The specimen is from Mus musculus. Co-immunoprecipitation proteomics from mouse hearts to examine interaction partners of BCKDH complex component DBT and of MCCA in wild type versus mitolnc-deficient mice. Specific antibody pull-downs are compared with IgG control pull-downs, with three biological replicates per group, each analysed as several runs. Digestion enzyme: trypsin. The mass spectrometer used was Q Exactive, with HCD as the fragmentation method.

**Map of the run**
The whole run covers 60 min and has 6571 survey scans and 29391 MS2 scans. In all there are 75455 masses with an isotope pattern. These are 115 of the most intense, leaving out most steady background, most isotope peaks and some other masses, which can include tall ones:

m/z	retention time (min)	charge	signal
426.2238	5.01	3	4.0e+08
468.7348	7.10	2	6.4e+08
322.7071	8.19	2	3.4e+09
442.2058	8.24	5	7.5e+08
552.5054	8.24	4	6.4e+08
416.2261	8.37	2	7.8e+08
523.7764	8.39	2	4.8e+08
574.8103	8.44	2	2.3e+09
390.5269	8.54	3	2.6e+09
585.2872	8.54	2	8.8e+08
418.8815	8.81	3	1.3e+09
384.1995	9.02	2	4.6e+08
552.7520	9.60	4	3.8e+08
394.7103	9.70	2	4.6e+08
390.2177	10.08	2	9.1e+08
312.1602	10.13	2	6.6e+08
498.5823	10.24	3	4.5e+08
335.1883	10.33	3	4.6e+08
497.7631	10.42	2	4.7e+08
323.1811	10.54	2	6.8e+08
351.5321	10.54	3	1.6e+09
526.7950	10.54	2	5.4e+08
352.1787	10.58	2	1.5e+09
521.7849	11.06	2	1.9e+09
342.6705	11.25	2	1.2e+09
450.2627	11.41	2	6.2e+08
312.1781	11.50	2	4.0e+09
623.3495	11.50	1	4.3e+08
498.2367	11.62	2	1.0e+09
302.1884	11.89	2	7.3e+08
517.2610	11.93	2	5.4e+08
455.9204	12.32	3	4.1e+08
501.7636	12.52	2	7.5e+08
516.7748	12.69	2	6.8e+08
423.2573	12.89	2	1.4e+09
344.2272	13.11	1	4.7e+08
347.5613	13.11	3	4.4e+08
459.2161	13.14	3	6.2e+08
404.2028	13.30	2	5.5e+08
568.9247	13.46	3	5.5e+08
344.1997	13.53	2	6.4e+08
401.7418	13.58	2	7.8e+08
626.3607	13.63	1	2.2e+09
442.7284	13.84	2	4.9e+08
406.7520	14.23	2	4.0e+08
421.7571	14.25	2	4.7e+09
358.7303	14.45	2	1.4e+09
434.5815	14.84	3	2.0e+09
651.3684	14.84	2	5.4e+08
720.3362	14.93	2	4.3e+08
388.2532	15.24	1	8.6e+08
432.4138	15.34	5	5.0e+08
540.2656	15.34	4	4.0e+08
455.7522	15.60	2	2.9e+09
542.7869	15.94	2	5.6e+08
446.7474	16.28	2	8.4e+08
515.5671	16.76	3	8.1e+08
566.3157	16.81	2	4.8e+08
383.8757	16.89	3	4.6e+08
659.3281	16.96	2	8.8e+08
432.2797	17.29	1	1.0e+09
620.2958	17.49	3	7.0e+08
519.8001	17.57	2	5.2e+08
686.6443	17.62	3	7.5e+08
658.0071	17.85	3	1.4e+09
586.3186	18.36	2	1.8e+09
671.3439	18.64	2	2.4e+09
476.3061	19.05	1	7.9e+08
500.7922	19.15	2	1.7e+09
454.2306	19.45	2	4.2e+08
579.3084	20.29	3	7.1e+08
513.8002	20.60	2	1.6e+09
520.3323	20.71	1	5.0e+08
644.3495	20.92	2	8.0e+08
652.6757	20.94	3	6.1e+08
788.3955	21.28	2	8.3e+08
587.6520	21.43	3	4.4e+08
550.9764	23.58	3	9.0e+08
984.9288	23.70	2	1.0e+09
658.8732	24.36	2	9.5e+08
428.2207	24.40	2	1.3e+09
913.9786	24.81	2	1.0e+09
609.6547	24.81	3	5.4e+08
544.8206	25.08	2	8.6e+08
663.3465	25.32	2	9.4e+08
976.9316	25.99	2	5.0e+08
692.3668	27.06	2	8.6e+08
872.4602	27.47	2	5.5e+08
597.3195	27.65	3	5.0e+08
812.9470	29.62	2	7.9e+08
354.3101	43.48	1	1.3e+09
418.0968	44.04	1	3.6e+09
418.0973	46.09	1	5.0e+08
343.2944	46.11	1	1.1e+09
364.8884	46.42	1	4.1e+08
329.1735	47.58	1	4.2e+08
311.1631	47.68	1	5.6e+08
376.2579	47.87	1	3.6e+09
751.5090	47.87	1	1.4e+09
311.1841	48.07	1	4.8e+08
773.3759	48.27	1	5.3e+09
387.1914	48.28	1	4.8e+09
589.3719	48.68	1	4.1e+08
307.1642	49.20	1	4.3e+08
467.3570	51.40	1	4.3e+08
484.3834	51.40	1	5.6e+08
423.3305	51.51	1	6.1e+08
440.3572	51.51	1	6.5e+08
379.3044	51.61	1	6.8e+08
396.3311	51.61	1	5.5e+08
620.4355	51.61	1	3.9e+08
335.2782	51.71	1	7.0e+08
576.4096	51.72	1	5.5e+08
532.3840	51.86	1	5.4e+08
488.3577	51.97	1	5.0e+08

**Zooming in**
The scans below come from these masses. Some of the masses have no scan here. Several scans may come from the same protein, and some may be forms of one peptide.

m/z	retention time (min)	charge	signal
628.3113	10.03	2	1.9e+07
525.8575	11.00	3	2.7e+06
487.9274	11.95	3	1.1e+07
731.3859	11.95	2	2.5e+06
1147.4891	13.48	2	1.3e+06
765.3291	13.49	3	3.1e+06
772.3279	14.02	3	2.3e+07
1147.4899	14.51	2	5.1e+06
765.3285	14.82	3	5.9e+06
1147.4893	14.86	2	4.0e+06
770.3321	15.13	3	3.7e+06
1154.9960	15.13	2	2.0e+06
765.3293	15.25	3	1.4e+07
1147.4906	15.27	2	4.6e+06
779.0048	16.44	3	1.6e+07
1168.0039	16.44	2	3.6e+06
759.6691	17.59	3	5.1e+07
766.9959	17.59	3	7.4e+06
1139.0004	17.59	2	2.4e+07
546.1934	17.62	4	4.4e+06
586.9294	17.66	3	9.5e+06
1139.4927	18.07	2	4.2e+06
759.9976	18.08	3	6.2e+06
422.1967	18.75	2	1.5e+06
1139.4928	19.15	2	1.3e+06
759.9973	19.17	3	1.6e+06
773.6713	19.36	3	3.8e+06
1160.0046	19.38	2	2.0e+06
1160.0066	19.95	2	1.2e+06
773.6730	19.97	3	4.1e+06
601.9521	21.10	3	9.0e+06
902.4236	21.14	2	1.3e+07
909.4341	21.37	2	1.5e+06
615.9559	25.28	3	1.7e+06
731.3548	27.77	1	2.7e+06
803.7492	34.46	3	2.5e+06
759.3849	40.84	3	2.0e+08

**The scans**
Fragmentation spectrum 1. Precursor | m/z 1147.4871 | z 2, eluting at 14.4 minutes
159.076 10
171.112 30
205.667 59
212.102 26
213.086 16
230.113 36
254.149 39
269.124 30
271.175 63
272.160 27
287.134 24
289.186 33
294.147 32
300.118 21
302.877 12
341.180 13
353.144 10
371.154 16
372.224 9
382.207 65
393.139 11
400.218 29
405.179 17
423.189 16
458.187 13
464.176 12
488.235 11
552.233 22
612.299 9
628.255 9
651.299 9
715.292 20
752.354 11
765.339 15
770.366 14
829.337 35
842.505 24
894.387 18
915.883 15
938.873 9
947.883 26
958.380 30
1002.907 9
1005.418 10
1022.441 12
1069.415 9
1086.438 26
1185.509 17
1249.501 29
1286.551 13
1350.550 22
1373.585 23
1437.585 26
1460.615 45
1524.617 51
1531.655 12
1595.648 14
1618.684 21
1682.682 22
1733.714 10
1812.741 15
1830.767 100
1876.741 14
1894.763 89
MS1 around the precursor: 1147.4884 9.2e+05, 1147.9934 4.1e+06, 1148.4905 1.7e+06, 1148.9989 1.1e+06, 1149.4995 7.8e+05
Proposed sequence: LGTQPDSASSTYQENYEQ[+0.9840]M[+15.9949]K [99%]
Protein: Methylcrotonoyl-CoA carboxylase beta chain, mitochondrial (Mccc2, Q3ULD5)
Interpreted peaks: 294.15: y2; 423.19: y3; 552.23: y4; 715.29: y5; 829.34: y6; 958.38: y7; 1086.44: y8; 1249.50: y9; 1350.55: y10; 1437.59: y11; 1524.62: y12; 1595.65: y13; 1682.68: y14; 1894.76: y16; 947.88: y16++; 171.11: b2; 272.16: b3; 400.22: b4; 612.30: b6; 770.37: b8; 405.18: y3-H2O; 488.24: y4-CH4SO; 651.30: y5-CH4SO; 765.34: y6-CH4SO; 894.39: y7-CH4SO; 1022.44: y8-CH4SO; 1069.42: y8-NH3; 1185.51: y9-CH4SO; 1286.55: y10-CH4SO; 1373.59: y11-CH4SO; 1460.62: y12-CH4SO; 1531.66: y13-CH4SO; 1618.68: y14-CH4SO; 1733.71: y15-CH4SO; 1830.77: y16-CH4SO; 1876.74: y16-H2O; 915.88: y16-CH4SO++; 938.87: y16-H2O++; 1002.91: y17-H2O++; 254.15: b3-H2O; 382.21: b4-H2O; 752.35: b8-H2O; 372.22: a4; 159.08: internal-GT; 212.10: internal-TQ-H2O; 213.09: internal-PD; 230.11: internal-TQ; 269.12: internal-GTQ-H2O; 287.13: internal-GTQ; 300.12: internal-PDS; 371.15: internal-PDSA; 458.19: internal-PDSAS

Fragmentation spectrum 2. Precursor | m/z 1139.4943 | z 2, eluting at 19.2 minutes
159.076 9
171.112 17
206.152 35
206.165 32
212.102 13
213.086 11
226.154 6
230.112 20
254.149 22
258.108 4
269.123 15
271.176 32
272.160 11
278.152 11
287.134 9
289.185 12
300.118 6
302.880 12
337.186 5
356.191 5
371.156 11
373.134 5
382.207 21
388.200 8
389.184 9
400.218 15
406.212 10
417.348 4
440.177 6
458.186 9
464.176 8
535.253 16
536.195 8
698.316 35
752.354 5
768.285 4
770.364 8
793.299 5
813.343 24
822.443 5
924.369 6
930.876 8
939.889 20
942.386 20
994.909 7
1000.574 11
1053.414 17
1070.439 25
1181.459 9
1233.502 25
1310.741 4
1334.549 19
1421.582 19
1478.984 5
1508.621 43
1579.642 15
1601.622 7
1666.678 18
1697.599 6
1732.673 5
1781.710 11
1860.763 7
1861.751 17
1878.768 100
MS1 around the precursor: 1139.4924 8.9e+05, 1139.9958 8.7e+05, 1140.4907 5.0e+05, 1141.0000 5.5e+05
Compared with scan 1, this peptide measures about 15.99 Da lighter. Shared peaks include scan 1's b2, b3, b4 and b8. Shifted by that mass: that scan's y6 to 813.34, y7 to 942.39, y8 to 1070.44, y9 to 1233.50, y10 to 1334.55.
Proposed sequence: LGTQPDSASSTYQEN[+0.9840]YEQMK [99%]
Protein: Methylcrotonoyl-CoA carboxylase beta chain, mitochondrial (Mccc2, Q3ULD5)
Interpreted peaks: 278.15: y2; 406.21: y3; 535.25: y4; 698.32: y5; 813.34: y6; 942.39: y7; 1070.44: y8; 1233.50: y9; 1334.55: y10; 1421.58: y11; 1508.62: y12; 1579.64: y13; 1666.68: y14; 1781.71: y15; 1878.77: y16; 939.89: y16++; 171.11: b2; 272.16: b3; 400.22: b4; 770.36: b8; 388.20: y3-H2O; 389.18: y3-NH3; 924.37: y7-H2O; 1053.41: y8-NH3; 1860.76: y16-H2O; 1861.75: y16-NH3; 930.88: y16-H2O++; 994.91: y17-H2O++; 254.15: b3-H2O; 382.21: b4-H2O; 752.35: b8-H2O; 159.08: internal-GT; 212.10: internal-TQ-H2O; 213.09: internal-PD; 230.11: internal-TQ; 258.11: internal-QE; 269.12: internal-GTQ-H2O; 287.13: internal-GTQ; 300.12: internal-PDS; 371.16: internal-PDSA; 373.13: internal-QEN[+0.9840]; 458.19: internal-PDSAS; 536.20: internal-YQEN[+0.9840]

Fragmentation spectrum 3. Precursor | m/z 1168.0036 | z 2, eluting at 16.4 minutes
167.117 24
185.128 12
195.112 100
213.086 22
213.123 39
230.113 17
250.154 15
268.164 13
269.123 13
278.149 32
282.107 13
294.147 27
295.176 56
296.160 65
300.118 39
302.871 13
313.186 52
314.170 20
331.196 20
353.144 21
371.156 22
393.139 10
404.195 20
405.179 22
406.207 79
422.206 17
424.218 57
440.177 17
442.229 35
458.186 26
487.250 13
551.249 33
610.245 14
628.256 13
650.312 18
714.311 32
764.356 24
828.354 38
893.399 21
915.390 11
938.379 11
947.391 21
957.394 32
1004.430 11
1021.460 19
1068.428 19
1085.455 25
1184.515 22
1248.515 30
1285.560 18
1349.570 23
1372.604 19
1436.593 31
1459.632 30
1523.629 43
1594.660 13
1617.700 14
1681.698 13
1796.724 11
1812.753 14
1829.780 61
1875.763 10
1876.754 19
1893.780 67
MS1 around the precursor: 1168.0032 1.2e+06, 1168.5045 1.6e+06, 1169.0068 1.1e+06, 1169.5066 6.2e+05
Proposed sequence: [+42.0106]-LGTQPDSASSTYQENYEQM[+15.9949]K [85%]; something unlisted [15%]
Protein: Methylcrotonoyl-CoA carboxylase beta chain, mitochondrial (Mccc2, Q3ULD5)
Interpreted peaks: 294.15: y2; 422.21: y3; 551.25: y4; 714.31: y5; 828.35: y6; 957.39: y7; 1085.46: y8; 1248.52: y9; 1349.57: y10; 1436.59: y11; 1523.63: y12; 1594.66: y13; 1681.70: y14; 1796.72: y15; 1893.78: y16; 947.39: y16++; 213.12: b2; 314.17: b3; 442.23: b4; 404.20: y3-H2O; 405.18: y3-NH3; 487.25: y4-CH4SO; 650.31: y5-CH4SO; 764.36: y6-CH4SO; 893.40: y7-CH4SO; 1021.46: y8-CH4SO; 1068.43: y8-NH3; 1184.52: y9-CH4SO; 1285.56: y10-CH4SO; 1372.60: y11-CH4SO; 1459.63: y12-CH4SO; 1617.70: y14-CH4SO; 1829.78: y16-CH4SO; 1875.76: y16-H2O; 1876.75: y16-NH3; 915.39: y16-CH4SO++; 938.38: y16-H2O++; 195.11: b2-H2O; 296.16: b3-H2O; 424.22: b4-H2O; 185.13: a2; 213.09: internal-PD; 230.11: internal-TQ; 282.11: internal-PDS-H2O; 300.12: internal-PDS; 371.16: internal-PDSA; 458.19: internal-PDSAS

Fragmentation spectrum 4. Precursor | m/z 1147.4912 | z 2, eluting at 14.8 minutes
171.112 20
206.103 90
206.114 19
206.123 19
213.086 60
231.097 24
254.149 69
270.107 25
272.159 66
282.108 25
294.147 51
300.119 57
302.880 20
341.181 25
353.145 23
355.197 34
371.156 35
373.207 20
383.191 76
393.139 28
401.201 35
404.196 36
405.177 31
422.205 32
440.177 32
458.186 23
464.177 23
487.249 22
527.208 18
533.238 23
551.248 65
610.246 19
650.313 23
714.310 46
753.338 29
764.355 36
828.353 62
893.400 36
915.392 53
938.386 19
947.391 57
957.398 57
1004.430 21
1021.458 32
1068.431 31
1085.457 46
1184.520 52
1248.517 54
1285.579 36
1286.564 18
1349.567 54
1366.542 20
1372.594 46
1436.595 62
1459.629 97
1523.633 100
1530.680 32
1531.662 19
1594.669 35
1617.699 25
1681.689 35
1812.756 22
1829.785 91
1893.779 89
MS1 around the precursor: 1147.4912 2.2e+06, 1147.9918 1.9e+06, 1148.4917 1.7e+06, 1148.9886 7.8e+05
Same precursor as scan 1 and at about the same time. A modification may sit on another residue here, which would move the fragments between the two sites. Shared peaks include scan 1's b2, b3 and y2.
Proposed sequence: LGTQ[+0.9840]PDSASSTYQENYEQM[+15.9949]K [99%]
Protein: Methylcrotonoyl-CoA carboxylase beta chain, mitochondrial (Mccc2, Q3ULD5)
Interpreted peaks: 294.15: y2; 422.21: y3; 551.25: y4; 714.31: y5; 828.35: y6; 957.40: y7; 1085.46: y8; 1248.52: y9; 1349.57: y10; 1436.60: y11; 1523.63: y12; 1594.67: y13; 1681.69: y14; 1893.78: y16; 947.39: y16++; 171.11: b2; 272.16: b3; 401.20: b4; 404.20: y3-H2O; 405.18: y3-NH3; 487.25: y4-CH4SO; 533.24: y4-H2O; 650.31: y5-CH4SO; 764.36: y6-CH4SO; 893.40: y7-CH4SO; 1021.46: y8-CH4SO; 1068.43: y8-NH3; 1184.52: y9-CH4SO; 1372.59: y11-CH4SO; 1459.63: y12-CH4SO; 1617.70: y14-CH4SO; 1829.79: y16-CH4SO; 915.39: y16-CH4SO++; 938.39: y16-H2O++; 254.15: b3-H2O; 383.19: b4-H2O; 753.34: b8-H2O; 373.21: a4; 213.09: internal-PD; 231.10: internal-TQ[+0.9840]; 282.11: internal-PDS-H2O; 300.12: internal-PDS; 371.16: internal-PDSA; 458.19: internal-PDSAS

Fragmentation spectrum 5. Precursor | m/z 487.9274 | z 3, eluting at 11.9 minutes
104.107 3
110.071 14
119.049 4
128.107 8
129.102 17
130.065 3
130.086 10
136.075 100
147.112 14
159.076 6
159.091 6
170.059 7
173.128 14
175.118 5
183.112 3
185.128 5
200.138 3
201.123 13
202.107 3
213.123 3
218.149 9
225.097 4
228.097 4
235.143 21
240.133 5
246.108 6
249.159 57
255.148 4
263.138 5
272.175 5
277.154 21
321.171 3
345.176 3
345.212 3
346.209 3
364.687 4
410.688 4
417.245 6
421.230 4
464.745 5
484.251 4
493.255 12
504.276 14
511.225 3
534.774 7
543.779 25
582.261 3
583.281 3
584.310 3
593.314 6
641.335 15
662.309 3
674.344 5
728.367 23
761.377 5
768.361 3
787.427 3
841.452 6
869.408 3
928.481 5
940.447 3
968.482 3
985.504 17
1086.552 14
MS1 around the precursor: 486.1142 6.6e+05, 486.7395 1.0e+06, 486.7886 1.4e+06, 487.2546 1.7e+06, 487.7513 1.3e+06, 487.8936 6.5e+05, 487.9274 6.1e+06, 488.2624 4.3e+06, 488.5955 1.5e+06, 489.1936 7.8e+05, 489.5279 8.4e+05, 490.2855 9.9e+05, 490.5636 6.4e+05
Proposed sequence: IYVTGSLSHSAQAK [99%]
Protein: Vitronectin (Vtn, P29788)
Interpreted peaks: 147.11: y1; 218.15: y2; 346.21: y3; 417.25: y4; 504.28: y5; 641.34: y6; 321.17: y6++; 728.37: y7; 364.69: y7++; 841.45: y8; 421.23: y8++; 928.48: y9; 464.75: y9++; 985.50: y10; 493.26: y10++; 1086.55: y11; 543.78: y11++; 593.31: y12++; 277.15: b2; 129.10: y1-H2O; 130.09: y1-NH3; 200.14: y2-H2O; 201.12: y2-NH3; 968.48: y10-NH3; 484.25: y10-H2O++; 534.77: y11-H2O++; 584.31: y12-H2O++; 249.16: a2; 159.08: internal-TG; 225.10: internal-SH; 228.10: internal-TGS-H2O; 235.14: internal-YV-CO; 246.11: internal-TGS; 263.14: internal-YV; 345.18: internal-VTGS; 110.07: imm. H; 136.08: imm. Y

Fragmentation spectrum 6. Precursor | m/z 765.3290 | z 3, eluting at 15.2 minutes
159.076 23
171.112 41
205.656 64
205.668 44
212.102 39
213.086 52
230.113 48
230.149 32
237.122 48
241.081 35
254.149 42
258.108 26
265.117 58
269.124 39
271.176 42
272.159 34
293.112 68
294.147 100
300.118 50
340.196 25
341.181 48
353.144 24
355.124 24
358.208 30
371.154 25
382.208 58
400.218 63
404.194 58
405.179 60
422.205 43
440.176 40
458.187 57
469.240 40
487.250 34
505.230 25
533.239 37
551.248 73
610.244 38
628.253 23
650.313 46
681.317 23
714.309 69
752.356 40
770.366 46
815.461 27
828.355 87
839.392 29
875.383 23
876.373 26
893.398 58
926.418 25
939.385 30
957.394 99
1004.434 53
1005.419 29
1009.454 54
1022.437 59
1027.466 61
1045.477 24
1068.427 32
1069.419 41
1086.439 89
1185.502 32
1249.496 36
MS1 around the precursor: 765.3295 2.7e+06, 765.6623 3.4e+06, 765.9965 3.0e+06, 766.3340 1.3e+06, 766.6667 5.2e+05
Same neutral mass as scan 4, at another charge and at about the same time. A modification may sit on another residue here, which would move the fragments between the two sites. Recurring here: that scan's b2, b3, y2, y3, y4, y5, y6 and y7.
Proposed sequence: LGTQPDSASSTYQ[+0.9840]ENYEQM[+15.9949]K [99%]
Protein: Methylcrotonoyl-CoA carboxylase beta chain, mitochondrial (Mccc2, Q3ULD5)
Interpreted peaks: 294.15: y2; 422.21: y3; 551.25: y4; 714.31: y5; 828.36: y6; 957.39: y7; 1086.44: y8; 1249.50: y9; 171.11: b2; 272.16: b3; 400.22: b4; 770.37: b8; 1045.48: b11; 230.15: y2-CH4SO; 358.21: y3-CH4SO; 404.19: y3-H2O; 405.18: y3-NH3; 487.25: y4-CH4SO; 533.24: y4-H2O; 650.31: y5-CH4SO; 893.40: y7-CH4SO; 939.39: y7-H2O; 1022.44: y8-CH4SO; 1068.43: y8-H2O; 1069.42: y8-NH3; 1185.50: y9-CH4SO; 254.15: b3-H2O; 382.21: b4-H2O; 681.32: b7-H2O; 752.36: b8-H2O; 839.39: b9-H2O; 926.42: b10-H2O; 1027.47: b11-H2O; 159.08: internal-GT; 212.10: internal-TQ-H2O; 213.09: internal-PD; 230.11: internal-TQ; 237.12: internal-TY-CO; 258.11: internal-EQ; 265.12: internal-TY; 293.11: internal-YQ[+0.9840]; 300.12: internal-PDS; 371.15: internal-PDSA; 458.19: internal-PDSAS

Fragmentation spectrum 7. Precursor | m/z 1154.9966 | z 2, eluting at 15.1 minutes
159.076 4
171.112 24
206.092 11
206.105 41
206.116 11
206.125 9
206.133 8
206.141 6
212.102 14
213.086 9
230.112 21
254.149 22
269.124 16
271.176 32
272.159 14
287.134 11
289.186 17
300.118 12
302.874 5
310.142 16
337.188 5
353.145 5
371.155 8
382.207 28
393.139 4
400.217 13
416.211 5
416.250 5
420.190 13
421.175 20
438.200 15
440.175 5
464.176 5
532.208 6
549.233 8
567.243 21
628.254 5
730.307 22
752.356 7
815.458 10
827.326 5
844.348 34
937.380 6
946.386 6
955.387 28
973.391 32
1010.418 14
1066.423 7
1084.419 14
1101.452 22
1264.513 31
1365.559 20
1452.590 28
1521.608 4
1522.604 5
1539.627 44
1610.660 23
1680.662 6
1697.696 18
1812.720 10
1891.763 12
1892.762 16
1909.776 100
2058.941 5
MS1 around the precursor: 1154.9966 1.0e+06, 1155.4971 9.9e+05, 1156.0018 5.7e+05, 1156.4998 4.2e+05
Against scan 2, the neutral mass is about 31.00 Da heavier. Recurring here: that scan's b2, b3 and b4. Shifted by that mass: scan 2's y6 to 844.35, y7 to 973.39, y8 to 1101.45, y9 to 1264.51, y10 to 1365.56.
Proposed sequence: LGTQPDSASSTYQENYEQM[+31.9898]K [90%]
Protein: Methylcrotonoyl-CoA carboxylase beta chain, mitochondrial (Mccc2, Q3ULD5)
Interpreted peaks: 310.14: y2; 438.20: y3; 567.24: y4; 730.31: y5; 844.35: y6; 973.39: y7; 1101.45: y8; 1264.51: y9; 1365.56: y10; 1452.59: y11; 1539.63: y12; 1610.66: y13; 1697.70: y14; 1812.72: y15; 1909.78: y16; 955.39: y16++; 171.11: b2; 272.16: b3; 400.22: b4; 420.19: y3-H2O; 421.18: y3-NH3; 549.23: y4-H2O; 827.33: y6-NH3; 1084.42: y8-NH3; 1521.61: y12-H2O; 1522.60: y12-NH3; 1680.66: y14-NH3; 1891.76: y16-H2O; 946.39: y16-H2O++; 1010.42: y17-H2O++; 254.15: b3-H2O; 382.21: b4-H2O; 752.36: b8-H2O; 159.08: internal-GT; 212.10: internal-TQ-H2O; 213.09: internal-PD; 230.11: internal-TQ; 269.12: internal-GTQ-H2O; 287.13: internal-GTQ; 300.12: internal-PDS; 371.16: internal-PDSA; 1892.76: y16-H2O isotope

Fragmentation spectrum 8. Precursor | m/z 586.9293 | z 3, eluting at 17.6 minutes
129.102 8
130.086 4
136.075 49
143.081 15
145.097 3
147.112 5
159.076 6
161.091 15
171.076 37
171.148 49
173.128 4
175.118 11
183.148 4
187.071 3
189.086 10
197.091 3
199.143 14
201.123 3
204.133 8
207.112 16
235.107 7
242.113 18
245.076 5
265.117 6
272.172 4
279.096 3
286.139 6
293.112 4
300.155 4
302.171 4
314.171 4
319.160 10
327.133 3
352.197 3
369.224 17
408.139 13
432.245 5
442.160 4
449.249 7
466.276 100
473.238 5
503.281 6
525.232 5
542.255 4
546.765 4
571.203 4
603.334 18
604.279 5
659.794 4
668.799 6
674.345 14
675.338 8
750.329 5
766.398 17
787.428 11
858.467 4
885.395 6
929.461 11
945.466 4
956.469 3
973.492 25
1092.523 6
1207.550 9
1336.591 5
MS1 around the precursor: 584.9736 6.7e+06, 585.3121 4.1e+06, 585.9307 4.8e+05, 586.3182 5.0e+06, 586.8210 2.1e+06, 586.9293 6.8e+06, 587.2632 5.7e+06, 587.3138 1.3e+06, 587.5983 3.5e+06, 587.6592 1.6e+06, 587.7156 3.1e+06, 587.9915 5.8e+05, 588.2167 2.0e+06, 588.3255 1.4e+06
Proposed sequence: STAYEDYYYHPPPR [99%]
Protein: Heterogeneous nuclear ribonucleoprotein Q (Hnrnpr, Q8VHM5)
Interpreted peaks: 175.12: y1; 272.17: y2; 369.22: y3; 466.28: y4; 603.33: y5; 302.17: y5++; 766.40: y6; 929.46: y7; 1092.52: y8; 546.77: y8++; 1207.55: y9; 604.28: y9++; 1336.59: y10; 668.80: y10++; 750.33: y11++; 189.09: b2; 352.20: y3-NH3; 449.25: y4-NH3; 659.79: y10-H2O++; 171.08: b2-H2O; 242.11: b3-H2O; 161.09: a2; 207.11: internal-AY-CO; 235.11: internal-AY; 245.08: internal-ED; 265.12: internal-YE-CO; 279.10: internal-DY; 293.11: internal-YE; 327.13: internal-YY; 408.14: internal-YED; 442.16: internal-DYY; 571.20: internal-YEDY; 136.08: imm. Y
Further peaks fit a co-eluting peptide: VVDALGNAIDGK, 2+, precursor 586.32. Ions: 147.11: y1; 199.14: b2; 204.13: y2; 314.17: b3; 319.16: y3; 432.25: y4; 503.28: y5; 674.35: y7; 787.43: y8; 858.47: y9; 973.49: y10

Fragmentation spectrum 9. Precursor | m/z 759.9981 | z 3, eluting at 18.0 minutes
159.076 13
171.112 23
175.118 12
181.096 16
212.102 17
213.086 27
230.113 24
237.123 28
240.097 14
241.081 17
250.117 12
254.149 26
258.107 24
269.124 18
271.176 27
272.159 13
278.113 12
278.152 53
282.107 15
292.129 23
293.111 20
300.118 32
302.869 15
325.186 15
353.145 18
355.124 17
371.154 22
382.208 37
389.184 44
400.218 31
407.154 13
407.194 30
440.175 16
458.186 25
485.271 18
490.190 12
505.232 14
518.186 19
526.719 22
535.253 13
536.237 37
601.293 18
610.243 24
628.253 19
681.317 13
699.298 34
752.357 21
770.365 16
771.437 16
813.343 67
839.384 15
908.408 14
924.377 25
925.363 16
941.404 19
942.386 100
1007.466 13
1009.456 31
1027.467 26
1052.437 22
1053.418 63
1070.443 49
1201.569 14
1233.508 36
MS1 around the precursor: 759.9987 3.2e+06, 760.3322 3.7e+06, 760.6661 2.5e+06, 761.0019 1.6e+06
Same neutral mass as scan 2, in a different charge state. A modification may sit on another residue here, which would move the fragments between the two sites. Recurring here: scan 2's b3, b4, b8, y2, y6, y7, y8 and y9.
Proposed sequence: LGTQPDSASSTYQENYEQ[+0.9840]MK [99%]
Protein: Methylcrotonoyl-CoA carboxylase beta chain, mitochondrial (Mccc2, Q3ULD5)
Interpreted peaks: 278.15: y2; 407.19: y3; 536.24: y4; 699.30: y5; 813.34: y6; 942.39: y7; 1070.44: y8; 1233.51: y9; 171.11: b2; 272.16: b3; 400.22: b4; 770.37: b8; 389.18: y3-H2O; 924.38: y7-H2O; 925.36: y7-NH3; 1052.44: y8-H2O; 1053.42: y8-NH3; 526.72: y8-H2O++; 254.15: b3-H2O; 382.21: b4-H2O; 681.32: b7-H2O; 752.36: b8-H2O; 839.38: b9-H2O; 1027.47: b11-H2O; 159.08: internal-GT; 212.10: internal-TQ-H2O; 213.09: internal-PD; 230.11: internal-TQ; 240.10: internal-QE-H2O; 250.12: internal-NY-CO; 258.11: internal-QE; 278.11: internal-NY; 282.11: internal-PDS-H2O; 292.13: internal-YQ; 293.11: internal-YE; 300.12: internal-PDS; 371.15: internal-PDSA; 407.15: internal-ENY; 458.19: internal-PDSAS

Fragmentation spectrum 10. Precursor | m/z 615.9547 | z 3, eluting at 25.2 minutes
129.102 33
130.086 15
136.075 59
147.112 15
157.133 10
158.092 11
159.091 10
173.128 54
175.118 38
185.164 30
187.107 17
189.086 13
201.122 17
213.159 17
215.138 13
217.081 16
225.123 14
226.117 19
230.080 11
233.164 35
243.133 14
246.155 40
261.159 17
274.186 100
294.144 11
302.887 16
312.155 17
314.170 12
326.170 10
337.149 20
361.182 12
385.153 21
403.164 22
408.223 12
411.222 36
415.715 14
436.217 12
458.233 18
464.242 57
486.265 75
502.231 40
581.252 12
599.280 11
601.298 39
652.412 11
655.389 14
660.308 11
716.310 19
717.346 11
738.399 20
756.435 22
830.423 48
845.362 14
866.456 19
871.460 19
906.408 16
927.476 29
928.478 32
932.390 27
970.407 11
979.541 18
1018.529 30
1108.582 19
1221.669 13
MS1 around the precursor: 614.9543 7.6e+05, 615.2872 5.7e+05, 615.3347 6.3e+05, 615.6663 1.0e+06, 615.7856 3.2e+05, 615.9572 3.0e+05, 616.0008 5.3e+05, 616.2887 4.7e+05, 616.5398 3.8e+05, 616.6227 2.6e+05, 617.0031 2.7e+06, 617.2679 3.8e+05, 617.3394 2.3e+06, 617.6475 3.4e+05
Proposed sequence: [+42.0106]-VTC[+57.0215]VVVDVSEDDPDVR [90%]
Protein: a variant or close relative of Ighg protein (Ighg, Q91Z05)
Interpreted peaks: 175.12: y1; 274.19: y2; 486.27: y4; 716.31: y6; 845.36: y7; 932.39: y8; 243.13: b2; 403.16: b3; 502.23: b4; 601.30: b5; 158.09: y1-NH3; 225.12: b2-H2O; 385.15: b3-H2O; 215.14: a2; 312.16: internal-PDV; 314.17: internal-VVD

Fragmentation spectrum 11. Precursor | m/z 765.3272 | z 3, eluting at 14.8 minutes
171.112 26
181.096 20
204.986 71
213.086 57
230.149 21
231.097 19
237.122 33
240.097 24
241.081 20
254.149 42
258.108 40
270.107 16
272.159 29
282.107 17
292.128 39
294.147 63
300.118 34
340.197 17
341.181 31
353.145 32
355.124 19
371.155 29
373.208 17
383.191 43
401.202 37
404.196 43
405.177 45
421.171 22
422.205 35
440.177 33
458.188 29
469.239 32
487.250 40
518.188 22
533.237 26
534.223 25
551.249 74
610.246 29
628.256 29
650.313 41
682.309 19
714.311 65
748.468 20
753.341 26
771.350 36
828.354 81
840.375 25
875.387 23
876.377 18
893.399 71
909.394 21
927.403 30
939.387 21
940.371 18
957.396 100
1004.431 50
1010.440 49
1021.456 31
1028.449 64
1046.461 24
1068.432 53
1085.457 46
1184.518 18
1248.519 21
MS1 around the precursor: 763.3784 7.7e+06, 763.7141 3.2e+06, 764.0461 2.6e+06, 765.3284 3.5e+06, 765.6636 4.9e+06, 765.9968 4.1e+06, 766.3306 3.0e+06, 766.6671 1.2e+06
Same neutral mass as scan 1, at another charge and at about the same time. A modification may sit on another residue here, which would move the fragments between the two sites. Shared peaks include that scan's b2, b3 and y2.
Proposed sequence: LGTQ[+0.9840]PDSASSTYQENYEQM[+15.9949]K [99%]
Protein: Methylcrotonoyl-CoA carboxylase beta chain, mitochondrial (Mccc2, Q3ULD5)
Interpreted peaks: 294.15: y2; 422.21: y3; 551.25: y4; 714.31: y5; 828.35: y6; 957.40: y7; 1085.46: y8; 1248.52: y9; 171.11: b2; 272.16: b3; 401.20: b4; 771.35: b8; 1046.46: b11; 230.15: y2-CH4SO; 404.20: y3-H2O; 405.18: y3-NH3; 487.25: y4-CH4SO; 533.24: y4-H2O; 534.22: y4-NH3; 650.31: y5-CH4SO; 893.40: y7-CH4SO; 939.39: y7-H2O; 940.37: y7-NH3; 1021.46: y8-CH4SO; 1068.43: y8-NH3; 1184.52: y9-CH4SO; 254.15: b3-H2O; 383.19: b4-H2O; 682.31: b7-H2O; 753.34: b8-H2O; 840.38: b9-H2O; 927.40: b10-H2O; 1028.45: b11-H2O; 373.21: a4; 213.09: internal-PD; 231.10: internal-TQ[+0.9840]; 240.10: internal-QE-H2O; 258.11: internal-QE; 282.11: internal-PDS-H2O; 292.13: internal-YQ; 300.12: internal-PDS; 371.16: internal-PDSA; 421.17: internal-YQE; 458.19: internal-PDSAS

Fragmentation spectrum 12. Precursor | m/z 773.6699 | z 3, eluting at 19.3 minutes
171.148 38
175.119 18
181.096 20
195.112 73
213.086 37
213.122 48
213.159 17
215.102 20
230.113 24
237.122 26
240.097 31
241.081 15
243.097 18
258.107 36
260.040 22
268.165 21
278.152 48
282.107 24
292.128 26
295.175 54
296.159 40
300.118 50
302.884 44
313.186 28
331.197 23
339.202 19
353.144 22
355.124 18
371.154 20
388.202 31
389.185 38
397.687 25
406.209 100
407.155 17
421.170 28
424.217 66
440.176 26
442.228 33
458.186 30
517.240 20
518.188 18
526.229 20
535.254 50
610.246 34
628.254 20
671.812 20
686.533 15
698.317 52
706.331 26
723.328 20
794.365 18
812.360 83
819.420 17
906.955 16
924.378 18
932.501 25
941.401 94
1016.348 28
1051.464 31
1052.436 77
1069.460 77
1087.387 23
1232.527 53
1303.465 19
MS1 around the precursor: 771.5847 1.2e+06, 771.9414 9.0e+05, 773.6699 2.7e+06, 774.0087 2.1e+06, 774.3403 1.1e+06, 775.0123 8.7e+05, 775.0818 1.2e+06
Compared with scan 3, the neutral mass is about 16.00 Da lighter. The peaks in common include that scan's b2 and b4. Moved by the same mass: scan 3's y3 to 406.21, y4 to 535.25, y5 to 698.32, y6 to 812.36, y7 to 941.40.
Proposed sequence: [+42.0106]-LGTQPDSASSTYQENYEQMK [85%]; something unlisted [15%]
Protein: Methylcrotonoyl-CoA carboxylase beta chain, mitochondrial (Mccc2, Q3ULD5)
Interpreted peaks: 278.15: y2; 406.21: y3; 535.25: y4; 698.32: y5; 812.36: y6; 941.40: y7; 1069.46: y8; 1232.53: y9; 213.12: b2; 442.23: b4; 388.20: y3-H2O; 389.19: y3-NH3; 517.24: y4-H2O; 924.38: y7-NH3; 1052.44: y8-NH3; 526.23: y8-H2O++; 195.11: b2-H2O; 296.16: b3-H2O; 424.22: b4-H2O; 723.33: b7-H2O; 794.37: b8-H2O; 213.09: internal-PD; 230.11: internal-TQ; 240.10: internal-QE-H2O; 258.11: internal-QE; 282.11: internal-PDS-H2O; 292.13: internal-YQ; 300.12: internal-PDS; 371.15: internal-PDSA; 407.16: internal-ENY; 421.17: internal-YQE; 458.19: internal-PDSAS

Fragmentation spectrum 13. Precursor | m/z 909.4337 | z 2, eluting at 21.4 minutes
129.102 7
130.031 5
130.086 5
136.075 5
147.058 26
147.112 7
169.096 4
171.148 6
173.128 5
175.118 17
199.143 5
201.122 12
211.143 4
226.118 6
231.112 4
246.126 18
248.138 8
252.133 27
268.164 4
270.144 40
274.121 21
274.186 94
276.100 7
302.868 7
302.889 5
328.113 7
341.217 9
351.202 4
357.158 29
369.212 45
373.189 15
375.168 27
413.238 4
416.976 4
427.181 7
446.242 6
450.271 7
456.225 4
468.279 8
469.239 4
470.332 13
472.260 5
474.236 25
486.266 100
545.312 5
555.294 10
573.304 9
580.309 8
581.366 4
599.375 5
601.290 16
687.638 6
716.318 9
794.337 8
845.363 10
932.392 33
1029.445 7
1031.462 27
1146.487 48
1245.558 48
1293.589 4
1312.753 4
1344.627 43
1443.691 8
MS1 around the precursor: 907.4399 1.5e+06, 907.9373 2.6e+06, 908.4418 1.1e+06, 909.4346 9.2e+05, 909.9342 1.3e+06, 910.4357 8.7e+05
Against scan 10, this peptide measures about 27.99 Da lighter. Shared peaks include that scan's y1, y2, y4, y6, y7 and y8. Moved by the same mass: that scan's b3 to 375.17, b4 to 474.24, b5 to 573.30.
Proposed sequence: VTC[+71.0371]VVVDVSEDDPDVR [90%]
Protein: a variant or close relative of Ighg protein (Ighg, Q91Z05)
Interpreted peaks: 175.12: y1; 274.19: y2; 486.27: y4; 601.29: y5; 716.32: y6; 845.36: y7; 932.39: y8; 1031.46: y9; 1146.49: y10; 1245.56: y11; 1344.63: y12; 1443.69: y13; 201.12: b2; 375.17: b3; 474.24: b4; 573.30: b5; 469.24: y4-NH3; 357.16: b3-H2O; 456.23: b4-H2O; 555.29: b5-H2O; 173.13: a2; 446.24: a4; 545.31: a5; 171.15: internal-VV-CO; 199.14: internal-VV; 246.13: internal-C[+71.0371]V-CO; 274.12: internal-C[+71.0371]V; 276.10: internal-TC[+71.0371]; 328.11: internal-DDP; 373.19: internal-C[+71.0371]VV; 413.24: internal-VVVD; 427.18: internal-DPDV; 472.26: internal-C[+71.0371]VVV

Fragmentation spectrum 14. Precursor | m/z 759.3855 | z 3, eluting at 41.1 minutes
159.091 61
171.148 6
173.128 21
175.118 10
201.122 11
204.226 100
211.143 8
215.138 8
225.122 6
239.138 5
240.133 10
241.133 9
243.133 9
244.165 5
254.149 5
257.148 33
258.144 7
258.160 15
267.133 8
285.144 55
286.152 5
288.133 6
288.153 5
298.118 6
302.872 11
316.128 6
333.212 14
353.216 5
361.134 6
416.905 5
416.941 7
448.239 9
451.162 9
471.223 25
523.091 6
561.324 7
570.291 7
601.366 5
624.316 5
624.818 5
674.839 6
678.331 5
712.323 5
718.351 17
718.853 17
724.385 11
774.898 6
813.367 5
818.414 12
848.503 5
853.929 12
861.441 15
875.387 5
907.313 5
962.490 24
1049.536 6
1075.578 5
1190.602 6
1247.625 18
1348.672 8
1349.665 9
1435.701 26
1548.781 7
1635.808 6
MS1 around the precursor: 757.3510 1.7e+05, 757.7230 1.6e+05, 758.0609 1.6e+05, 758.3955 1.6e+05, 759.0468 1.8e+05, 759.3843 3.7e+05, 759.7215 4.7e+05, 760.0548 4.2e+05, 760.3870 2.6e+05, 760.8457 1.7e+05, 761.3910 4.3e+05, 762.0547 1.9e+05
Proposed sequence: no peptide assigned

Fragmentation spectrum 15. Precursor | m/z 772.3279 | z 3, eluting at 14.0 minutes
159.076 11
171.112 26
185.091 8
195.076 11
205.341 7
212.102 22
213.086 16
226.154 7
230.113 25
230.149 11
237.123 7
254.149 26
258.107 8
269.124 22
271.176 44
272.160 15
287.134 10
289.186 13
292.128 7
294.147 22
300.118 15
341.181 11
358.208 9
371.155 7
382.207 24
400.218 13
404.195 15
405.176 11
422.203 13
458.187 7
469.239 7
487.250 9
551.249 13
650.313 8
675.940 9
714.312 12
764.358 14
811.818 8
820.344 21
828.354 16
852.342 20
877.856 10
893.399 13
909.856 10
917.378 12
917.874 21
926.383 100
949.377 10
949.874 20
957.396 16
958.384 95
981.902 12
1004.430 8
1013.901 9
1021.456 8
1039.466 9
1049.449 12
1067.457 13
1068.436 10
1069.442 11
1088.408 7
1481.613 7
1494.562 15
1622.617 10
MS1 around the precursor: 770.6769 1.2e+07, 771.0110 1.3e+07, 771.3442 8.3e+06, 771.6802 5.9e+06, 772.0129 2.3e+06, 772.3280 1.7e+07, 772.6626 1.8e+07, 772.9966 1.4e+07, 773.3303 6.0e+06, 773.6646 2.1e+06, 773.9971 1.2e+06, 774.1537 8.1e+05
Proposed sequence: none found

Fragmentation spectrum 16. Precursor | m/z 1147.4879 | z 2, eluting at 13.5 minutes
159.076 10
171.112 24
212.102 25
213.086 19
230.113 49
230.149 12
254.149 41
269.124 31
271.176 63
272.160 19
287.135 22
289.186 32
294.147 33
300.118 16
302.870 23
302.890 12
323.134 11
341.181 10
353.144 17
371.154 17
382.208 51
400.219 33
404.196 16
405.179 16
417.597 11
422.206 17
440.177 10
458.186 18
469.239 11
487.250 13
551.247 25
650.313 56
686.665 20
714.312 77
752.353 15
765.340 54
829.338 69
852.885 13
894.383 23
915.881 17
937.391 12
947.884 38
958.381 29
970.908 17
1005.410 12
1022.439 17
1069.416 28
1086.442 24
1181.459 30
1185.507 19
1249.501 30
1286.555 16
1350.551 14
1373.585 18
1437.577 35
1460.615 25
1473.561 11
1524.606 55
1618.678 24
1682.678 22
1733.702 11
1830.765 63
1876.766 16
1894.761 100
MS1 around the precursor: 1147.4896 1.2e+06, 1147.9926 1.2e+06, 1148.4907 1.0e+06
The same neutral mass as scan 11, at another charge. A modification may sit on another residue here, which would move the fragments between the two sites. Recurring here: that scan's b2, b3, y2, y3, y4 and y5.
Proposed sequence: LGTQPDSASSTYQEN[+0.9840]YEQM[+15.9949]K [99%]
Protein: Methylcrotonoyl-CoA carboxylase beta chain, mitochondrial (Mccc2, Q3ULD5)
Interpreted peaks: 294.15: y2; 422.21: y3; 551.25: y4; 714.31: y5; 829.34: y6; 958.38: y7; 1086.44: y8; 1249.50: y9; 1350.55: y10; 1437.58: y11; 1524.61: y12; 1682.68: y14; 1894.76: y16; 947.88: y16++; 171.11: b2; 272.16: b3; 400.22: b4; 230.15: y2-CH4SO; 404.20: y3-H2O; 405.18: y3-NH3; 487.25: y4-CH4SO; 650.31: y5-CH4SO; 765.34: y6-CH4SO; 894.38: y7-CH4SO; 1022.44: y8-CH4SO; 1069.42: y8-NH3; 1185.51: y9-CH4SO; 1286.56: y10-CH4SO; 1373.59: y11-CH4SO; 1460.62: y12-CH4SO; 1618.68: y14-CH4SO; 1733.70: y15-CH4SO; 1830.77: y16-CH4SO; 915.88: y16-CH4SO++; 254.15: b3-H2O; 382.21: b4-H2O; 752.35: b8-H2O; 159.08: internal-GT; 212.10: internal-TQ-H2O; 213.09: internal-PD; 230.11: internal-TQ; 269.12: internal-GTQ-H2O; 287.14: internal-GTQ; 300.12: internal-PDS; 371.15: internal-PDSA; 458.19: internal-PDSAS

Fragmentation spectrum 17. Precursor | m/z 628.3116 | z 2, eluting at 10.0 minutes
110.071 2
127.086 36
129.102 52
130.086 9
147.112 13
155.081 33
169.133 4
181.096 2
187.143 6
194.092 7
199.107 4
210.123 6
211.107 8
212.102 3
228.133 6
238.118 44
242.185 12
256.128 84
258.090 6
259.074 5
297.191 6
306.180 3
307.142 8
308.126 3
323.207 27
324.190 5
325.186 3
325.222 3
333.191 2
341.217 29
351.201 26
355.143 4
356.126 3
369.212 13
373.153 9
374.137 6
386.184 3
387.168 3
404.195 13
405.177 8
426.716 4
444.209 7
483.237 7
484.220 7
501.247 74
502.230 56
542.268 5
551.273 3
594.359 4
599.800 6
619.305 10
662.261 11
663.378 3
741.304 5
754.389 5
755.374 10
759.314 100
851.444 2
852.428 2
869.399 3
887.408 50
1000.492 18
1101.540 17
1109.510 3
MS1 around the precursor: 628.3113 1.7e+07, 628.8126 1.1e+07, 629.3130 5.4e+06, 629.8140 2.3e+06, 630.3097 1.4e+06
Proposed sequence: unidentified

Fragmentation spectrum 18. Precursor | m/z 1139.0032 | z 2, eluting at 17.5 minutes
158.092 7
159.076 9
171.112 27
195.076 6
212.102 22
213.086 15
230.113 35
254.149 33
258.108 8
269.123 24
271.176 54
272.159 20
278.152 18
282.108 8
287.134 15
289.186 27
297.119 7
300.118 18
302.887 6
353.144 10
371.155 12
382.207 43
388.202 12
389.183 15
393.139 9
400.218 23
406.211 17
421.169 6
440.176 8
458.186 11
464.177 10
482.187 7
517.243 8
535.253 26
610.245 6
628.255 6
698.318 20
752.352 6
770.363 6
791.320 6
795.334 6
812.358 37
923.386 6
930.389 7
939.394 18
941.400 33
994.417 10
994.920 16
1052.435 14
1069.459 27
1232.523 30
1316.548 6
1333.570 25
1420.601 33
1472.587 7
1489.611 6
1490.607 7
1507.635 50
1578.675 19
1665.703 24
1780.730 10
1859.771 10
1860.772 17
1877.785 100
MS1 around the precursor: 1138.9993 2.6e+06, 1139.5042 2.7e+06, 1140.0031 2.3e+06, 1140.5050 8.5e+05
Compared with scan 9, this peptide measures about 0.98 Da lighter. Recurring here: scan 9's b2, b3, b4, b8 and y2. Shifted by that mass: that scan's y3 to 406.21, y4 to 535.25, y5 to 698.32, y6 to 812.36, y7 to 941.40.
Proposed sequence: LGTQPDSASSTYQENYEQMK [99%]
Protein: Methylcrotonoyl-CoA carboxylase beta chain, mitochondrial (Mccc2, Q3ULD5)
Interpreted peaks: 278.15: y2; 406.21: y3; 535.25: y4; 698.32: y5; 812.36: y6; 941.40: y7; 1069.46: y8; 1232.52: y9; 1333.57: y10; 1420.60: y11; 1507.64: y12; 1578.68: y13; 1665.70: y14; 1780.73: y15; 1877.79: y16; 939.39: y16++; 171.11: b2; 272.16: b3; 400.22: b4; 770.36: b8; 388.20: y3-H2O; 389.18: y3-NH3; 517.24: y4-H2O; 795.33: y6-NH3; 923.39: y7-H2O; 1052.44: y8-NH3; 1316.55: y10-NH3; 1489.61: y12-H2O; 1490.61: y12-NH3; 1859.77: y16-H2O; 930.39: y16-H2O++; 994.42: y17-H2O++; 254.15: b3-H2O; 382.21: b4-H2O; 752.35: b8-H2O; 159.08: internal-GT; 212.10: internal-TQ-H2O; 213.09: internal-PD; 230.11: internal-TQ; 258.11: internal-QE; 269.12: internal-GTQ-H2O; 282.11: internal-PDS-H2O; 287.13: internal-GTQ; 300.12: internal-PDS; 371.16: internal-PDSA; 421.17: internal-YQE; 458.19: internal-PDSAS; 994.92: y17-H2O++ isotope; 1860.77: y16-H2O isotope

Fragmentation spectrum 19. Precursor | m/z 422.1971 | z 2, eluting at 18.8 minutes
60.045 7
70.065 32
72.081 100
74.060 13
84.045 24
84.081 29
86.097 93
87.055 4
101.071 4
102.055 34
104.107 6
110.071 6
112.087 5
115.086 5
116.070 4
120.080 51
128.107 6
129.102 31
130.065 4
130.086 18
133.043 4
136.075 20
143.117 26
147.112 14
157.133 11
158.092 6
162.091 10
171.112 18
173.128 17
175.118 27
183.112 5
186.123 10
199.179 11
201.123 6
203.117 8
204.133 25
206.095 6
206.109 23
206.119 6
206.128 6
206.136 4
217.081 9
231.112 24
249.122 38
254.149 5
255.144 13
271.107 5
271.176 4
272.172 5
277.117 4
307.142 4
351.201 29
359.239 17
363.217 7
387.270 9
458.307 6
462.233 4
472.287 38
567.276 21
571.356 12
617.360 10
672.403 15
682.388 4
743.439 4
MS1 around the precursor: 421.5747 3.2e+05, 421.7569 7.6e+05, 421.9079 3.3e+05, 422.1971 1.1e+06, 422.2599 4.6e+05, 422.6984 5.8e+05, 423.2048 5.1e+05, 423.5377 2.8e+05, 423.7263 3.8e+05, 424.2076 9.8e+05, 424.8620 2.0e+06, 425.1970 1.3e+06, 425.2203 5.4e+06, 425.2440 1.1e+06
Proposed sequence: [+42.0106]-SFSEFGK [55%]; something unlisted [45%]
Protein: Heterogeneous nuclear ribonucleoprotein Q (Hnrnpr, Q8VHM5), if the peptide is right
Interpreted peaks: 147.11: y1; 204.13: y2; 351.20: y3; 567.28: y5; 277.12: b2; 129.10: y1-H2O; 130.09: y1-NH3; 186.12: y2-H2O; 462.23: y4-H2O; 102.06: a1; 249.12: a2; 60.05: imm. S; 84.05: imm. E-H2O; 84.08: imm. K-NH3; 120.08: imm. F

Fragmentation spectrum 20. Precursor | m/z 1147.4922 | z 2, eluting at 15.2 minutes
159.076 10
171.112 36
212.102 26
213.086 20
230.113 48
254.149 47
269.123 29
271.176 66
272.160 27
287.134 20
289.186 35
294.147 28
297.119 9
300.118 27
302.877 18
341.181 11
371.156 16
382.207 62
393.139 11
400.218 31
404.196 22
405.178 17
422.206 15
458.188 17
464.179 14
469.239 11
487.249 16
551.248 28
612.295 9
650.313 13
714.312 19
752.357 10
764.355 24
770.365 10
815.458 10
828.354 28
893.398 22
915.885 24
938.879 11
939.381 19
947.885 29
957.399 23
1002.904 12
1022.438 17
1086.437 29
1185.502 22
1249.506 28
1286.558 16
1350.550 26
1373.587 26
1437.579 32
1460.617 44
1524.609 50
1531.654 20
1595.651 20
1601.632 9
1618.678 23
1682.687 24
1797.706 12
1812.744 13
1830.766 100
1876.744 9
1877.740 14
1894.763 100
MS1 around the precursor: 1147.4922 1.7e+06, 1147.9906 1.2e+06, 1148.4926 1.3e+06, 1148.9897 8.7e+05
The same precursor as scan 4 and at about the same time. A modification may sit on another residue here, which would move the fragments between the two sites. Recurring here: scan 4's b2, b3, y2, y3, y4, y5, y6 and y7.
Proposed sequence: LGTQPDSASSTYQ[+0.9840]ENYEQM[+15.9949]K [99%]
Protein: Methylcrotonoyl-CoA carboxylase beta chain, mitochondrial (Mccc2, Q3ULD5)
Interpreted peaks: 294.15: y2; 422.21: y3; 551.25: y4; 714.31: y5; 828.35: y6; 957.40: y7; 1086.44: y8; 1249.51: y9; 1350.55: y10; 1437.58: y11; 1524.61: y12; 1595.65: y13; 1682.69: y14; 1797.71: y15; 1894.76: y16; 947.89: y16++; 171.11: b2; 272.16: b3; 400.22: b4; 612.30: b6; 770.37: b8; 404.20: y3-H2O; 405.18: y3-NH3; 487.25: y4-CH4SO; 650.31: y5-CH4SO; 764.36: y6-CH4SO; 893.40: y7-CH4SO; 939.38: y7-H2O; 1022.44: y8-CH4SO; 1185.50: y9-CH4SO; 1286.56: y10-CH4SO; 1373.59: y11-CH4SO; 1460.62: y12-CH4SO; 1531.65: y13-CH4SO; 1618.68: y14-CH4SO; 1830.77: y16-CH4SO; 1876.74: y16-H2O; 1877.74: y16-NH3; 915.89: y16-CH4SO++; 938.88: y16-H2O++; 1002.90: y17-H2O++; 254.15: b3-H2O; 382.21: b4-H2O; 752.36: b8-H2O; 159.08: internal-GT; 212.10: internal-TQ-H2O; 213.09: internal-PD; 230.11: internal-TQ; 269.12: internal-GTQ-H2O; 287.13: internal-GTQ; 300.12: internal-PDS; 371.16: internal-PDSA; 458.19: internal-PDSAS

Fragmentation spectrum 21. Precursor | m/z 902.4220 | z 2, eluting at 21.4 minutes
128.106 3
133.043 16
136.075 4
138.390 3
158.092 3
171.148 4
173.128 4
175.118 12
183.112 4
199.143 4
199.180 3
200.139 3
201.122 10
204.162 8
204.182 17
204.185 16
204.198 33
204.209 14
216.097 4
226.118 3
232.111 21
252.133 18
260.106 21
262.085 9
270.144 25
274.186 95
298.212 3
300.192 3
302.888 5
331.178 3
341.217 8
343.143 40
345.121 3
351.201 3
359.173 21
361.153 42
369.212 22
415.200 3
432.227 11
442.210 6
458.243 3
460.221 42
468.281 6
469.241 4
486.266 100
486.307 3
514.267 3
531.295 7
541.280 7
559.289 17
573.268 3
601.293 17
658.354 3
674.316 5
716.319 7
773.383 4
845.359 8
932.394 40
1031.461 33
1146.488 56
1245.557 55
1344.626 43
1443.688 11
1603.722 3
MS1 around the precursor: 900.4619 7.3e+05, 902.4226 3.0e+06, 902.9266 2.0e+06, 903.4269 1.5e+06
Compared with scan 13, the neutral mass is about 14.02 Da lighter. The peaks in common include scan 13's y6, y7, y8, y9, y10, y11, y12 and y13. Shifted by that mass: that scan's b3 to 361.15, b4 to 460.22, b5 to 559.29.
Proposed sequence: VTC[+57.0215]VVVDVSEDDPDVR [99%]
Protein: a variant or close relative of Ighg protein (Ighg, Q91Z05)
Interpreted peaks: 175.12: y1; 274.19: y2; 486.27: y4; 601.29: y5; 716.32: y6; 845.36: y7; 932.39: y8; 1031.46: y9; 1146.49: y10; 1245.56: y11; 1344.63: y12; 1443.69: y13; 1603.72: y14; 201.12: b2; 361.15: b3; 460.22: b4; 559.29: b5; 658.35: b6; 773.38: b7; 158.09: y1-NH3; 469.24: y4-NH3; 183.11: b2-H2O; 343.14: b3-H2O; 442.21: b4-H2O; 541.28: b5-H2O; 173.13: a2; 432.23: a4; 531.30: a5; 171.15: internal-VV-CO; 199.14: internal-VV; 232.11: internal-C[+57.0215]V-CO; 260.11: internal-C[+57.0215]V; 262.09: internal-TC[+57.0215]; 298.21: internal-VVV; 359.17: internal-C[+57.0215]VV; 458.24: internal-C[+57.0215]VVV; 133.04: imm. C(cam)

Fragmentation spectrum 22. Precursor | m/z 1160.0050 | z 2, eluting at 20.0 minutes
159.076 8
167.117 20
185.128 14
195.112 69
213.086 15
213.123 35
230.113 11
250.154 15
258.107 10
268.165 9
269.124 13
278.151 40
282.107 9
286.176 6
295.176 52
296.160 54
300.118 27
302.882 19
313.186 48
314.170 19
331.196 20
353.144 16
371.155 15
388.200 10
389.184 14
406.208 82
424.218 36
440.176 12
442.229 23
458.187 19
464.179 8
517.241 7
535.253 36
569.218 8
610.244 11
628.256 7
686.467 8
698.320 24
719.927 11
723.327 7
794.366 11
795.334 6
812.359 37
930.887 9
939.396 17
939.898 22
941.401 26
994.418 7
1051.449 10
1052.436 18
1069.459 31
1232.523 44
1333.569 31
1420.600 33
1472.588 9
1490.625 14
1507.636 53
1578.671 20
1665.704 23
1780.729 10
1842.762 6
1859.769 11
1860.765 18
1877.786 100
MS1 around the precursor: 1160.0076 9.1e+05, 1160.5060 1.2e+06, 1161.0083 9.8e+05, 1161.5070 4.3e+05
The same neutral mass as scan 12, at another charge. Recurring here: that scan's y2, y3, y4, y5, y6, y7, y8 and y9.
Proposed sequence: [+42.0106]-LGTQPDSASSTYQENYEQMK [85%]; something unlisted [15%]
Protein: Methylcrotonoyl-CoA carboxylase beta chain, mitochondrial (Mccc2, Q3ULD5)
Interpreted peaks: 278.15: y2; 406.21: y3; 535.25: y4; 698.32: y5; 812.36: y6; 941.40: y7; 1069.46: y8; 1232.52: y9; 1333.57: y10; 1420.60: y11; 1578.67: y13; 1665.70: y14; 1780.73: y15; 1877.79: y16; 939.40: y16++; 213.12: b2; 314.17: b3; 442.23: b4; 388.20: y3-H2O; 389.18: y3-NH3; 517.24: y4-H2O; 795.33: y6-NH3; 1051.45: y8-H2O; 1052.44: y8-NH3; 1859.77: y16-H2O; 1860.77: y16-NH3; 930.89: y16-NH3++; 994.42: y17-H2O++; 195.11: b2-H2O; 296.16: b3-H2O; 424.22: b4-H2O; 723.33: b7-H2O; 794.37: b8-H2O; 1490.63: b14-NH3; 185.13: a2; 286.18: a3; 159.08: internal-GT; 213.09: internal-PD; 230.11: internal-TQ; 258.11: internal-QE; 282.11: internal-PDS-H2O; 300.12: internal-PDS; 371.16: internal-PDSA; 458.19: internal-PDSAS; 939.90: y16++ isotope

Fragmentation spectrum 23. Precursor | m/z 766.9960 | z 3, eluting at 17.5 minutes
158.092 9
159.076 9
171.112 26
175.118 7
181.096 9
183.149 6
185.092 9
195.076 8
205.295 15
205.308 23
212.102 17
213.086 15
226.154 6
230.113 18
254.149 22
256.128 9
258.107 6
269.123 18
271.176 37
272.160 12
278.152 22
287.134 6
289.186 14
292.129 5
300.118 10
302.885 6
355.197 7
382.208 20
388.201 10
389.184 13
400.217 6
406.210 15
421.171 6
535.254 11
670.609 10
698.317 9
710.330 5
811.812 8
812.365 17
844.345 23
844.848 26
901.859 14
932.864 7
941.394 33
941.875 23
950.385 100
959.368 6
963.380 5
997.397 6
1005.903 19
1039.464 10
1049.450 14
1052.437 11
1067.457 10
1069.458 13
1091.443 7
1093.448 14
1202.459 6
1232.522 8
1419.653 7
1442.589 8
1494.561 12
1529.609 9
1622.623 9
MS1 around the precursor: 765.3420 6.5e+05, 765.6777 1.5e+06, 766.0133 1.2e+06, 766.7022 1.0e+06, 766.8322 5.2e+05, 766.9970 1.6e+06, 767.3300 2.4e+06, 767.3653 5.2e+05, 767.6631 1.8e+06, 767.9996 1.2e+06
Proposed sequence: unidentified

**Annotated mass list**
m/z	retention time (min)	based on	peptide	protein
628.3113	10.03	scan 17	not assigned	-
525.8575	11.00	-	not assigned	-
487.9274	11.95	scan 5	IYVTGSLSHSAQAK	Vtn
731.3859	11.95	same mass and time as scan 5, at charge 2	IYVTGSLSHSAQAK	Vtn
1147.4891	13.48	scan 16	LGTQPDSASSTYQEN[+0.9840]YEQM[+15.9949]K	Mccc2
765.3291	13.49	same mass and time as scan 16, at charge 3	LGTQPDSASSTYQEN[+0.9840]YEQM[+15.9949]K	Mccc2
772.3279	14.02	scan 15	not assigned	-
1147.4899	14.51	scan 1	LGTQPDSASSTYQENYEQ[+0.9840]M[+15.9949]K	Mccc2
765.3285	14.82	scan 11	LGTQ[+0.9840]PDSASSTYQENYEQM[+15.9949]K	Mccc2
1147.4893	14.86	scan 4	LGTQ[+0.9840]PDSASSTYQENYEQM[+15.9949]K	Mccc2
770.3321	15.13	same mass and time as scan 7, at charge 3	LGTQPDSASSTYQENYEQM[+31.9898]K	Mccc2
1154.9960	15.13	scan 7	LGTQPDSASSTYQENYEQM[+31.9898]K	Mccc2
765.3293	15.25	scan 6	LGTQPDSASSTYQ[+0.9840]ENYEQM[+15.9949]K	Mccc2
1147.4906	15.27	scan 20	LGTQPDSASSTYQ[+0.9840]ENYEQM[+15.9949]K	Mccc2
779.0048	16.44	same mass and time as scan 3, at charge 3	[+42.0106]-LGTQPDSASSTYQENYEQM[+15.9949]K	Mccc2
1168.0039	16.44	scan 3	[+42.0106]-LGTQPDSASSTYQENYEQM[+15.9949]K	Mccc2
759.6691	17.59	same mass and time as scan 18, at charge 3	LGTQPDSASSTYQENYEQMK	Mccc2
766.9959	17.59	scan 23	not assigned	-
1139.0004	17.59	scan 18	LGTQPDSASSTYQENYEQMK	Mccc2
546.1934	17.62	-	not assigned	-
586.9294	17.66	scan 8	STAYEDYYYHPPPR	Hnrnpr
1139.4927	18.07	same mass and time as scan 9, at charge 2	LGTQPDSASSTYQENYEQ[+0.9840]MK	Mccc2
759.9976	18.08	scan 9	LGTQPDSASSTYQENYEQ[+0.9840]MK	Mccc2
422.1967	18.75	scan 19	[+42.0106]-SFSEFGK (uncertain)	Hnrnpr, if the peptide is right
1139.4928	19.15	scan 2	LGTQPDSASSTYQEN[+0.9840]YEQMK	Mccc2
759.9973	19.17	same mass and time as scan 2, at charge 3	LGTQPDSASSTYQEN[+0.9840]YEQMK	Mccc2
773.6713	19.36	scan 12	[+42.0106]-LGTQPDSASSTYQENYEQMK	Mccc2
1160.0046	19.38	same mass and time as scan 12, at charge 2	[+42.0106]-LGTQPDSASSTYQENYEQMK	Mccc2
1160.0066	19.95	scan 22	[+42.0106]-LGTQPDSASSTYQENYEQMK	Mccc2
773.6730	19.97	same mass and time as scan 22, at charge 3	[+42.0106]-LGTQPDSASSTYQENYEQMK	Mccc2
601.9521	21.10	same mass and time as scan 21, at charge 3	VTC[+57.0215]VVVDVSEDDPDVR	a variant or close relative of Ighg
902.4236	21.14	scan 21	VTC[+57.0215]VVVDVSEDDPDVR	a variant or close relative of Ighg
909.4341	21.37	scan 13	VTC[+71.0371]VVVDVSEDDPDVR	a variant or close relative of Ighg
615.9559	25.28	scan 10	[+42.0106]-VTC[+57.0215]VVVDVSEDDPDVR	a variant or close relative of Ighg
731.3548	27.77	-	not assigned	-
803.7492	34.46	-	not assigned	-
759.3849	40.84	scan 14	not assigned	-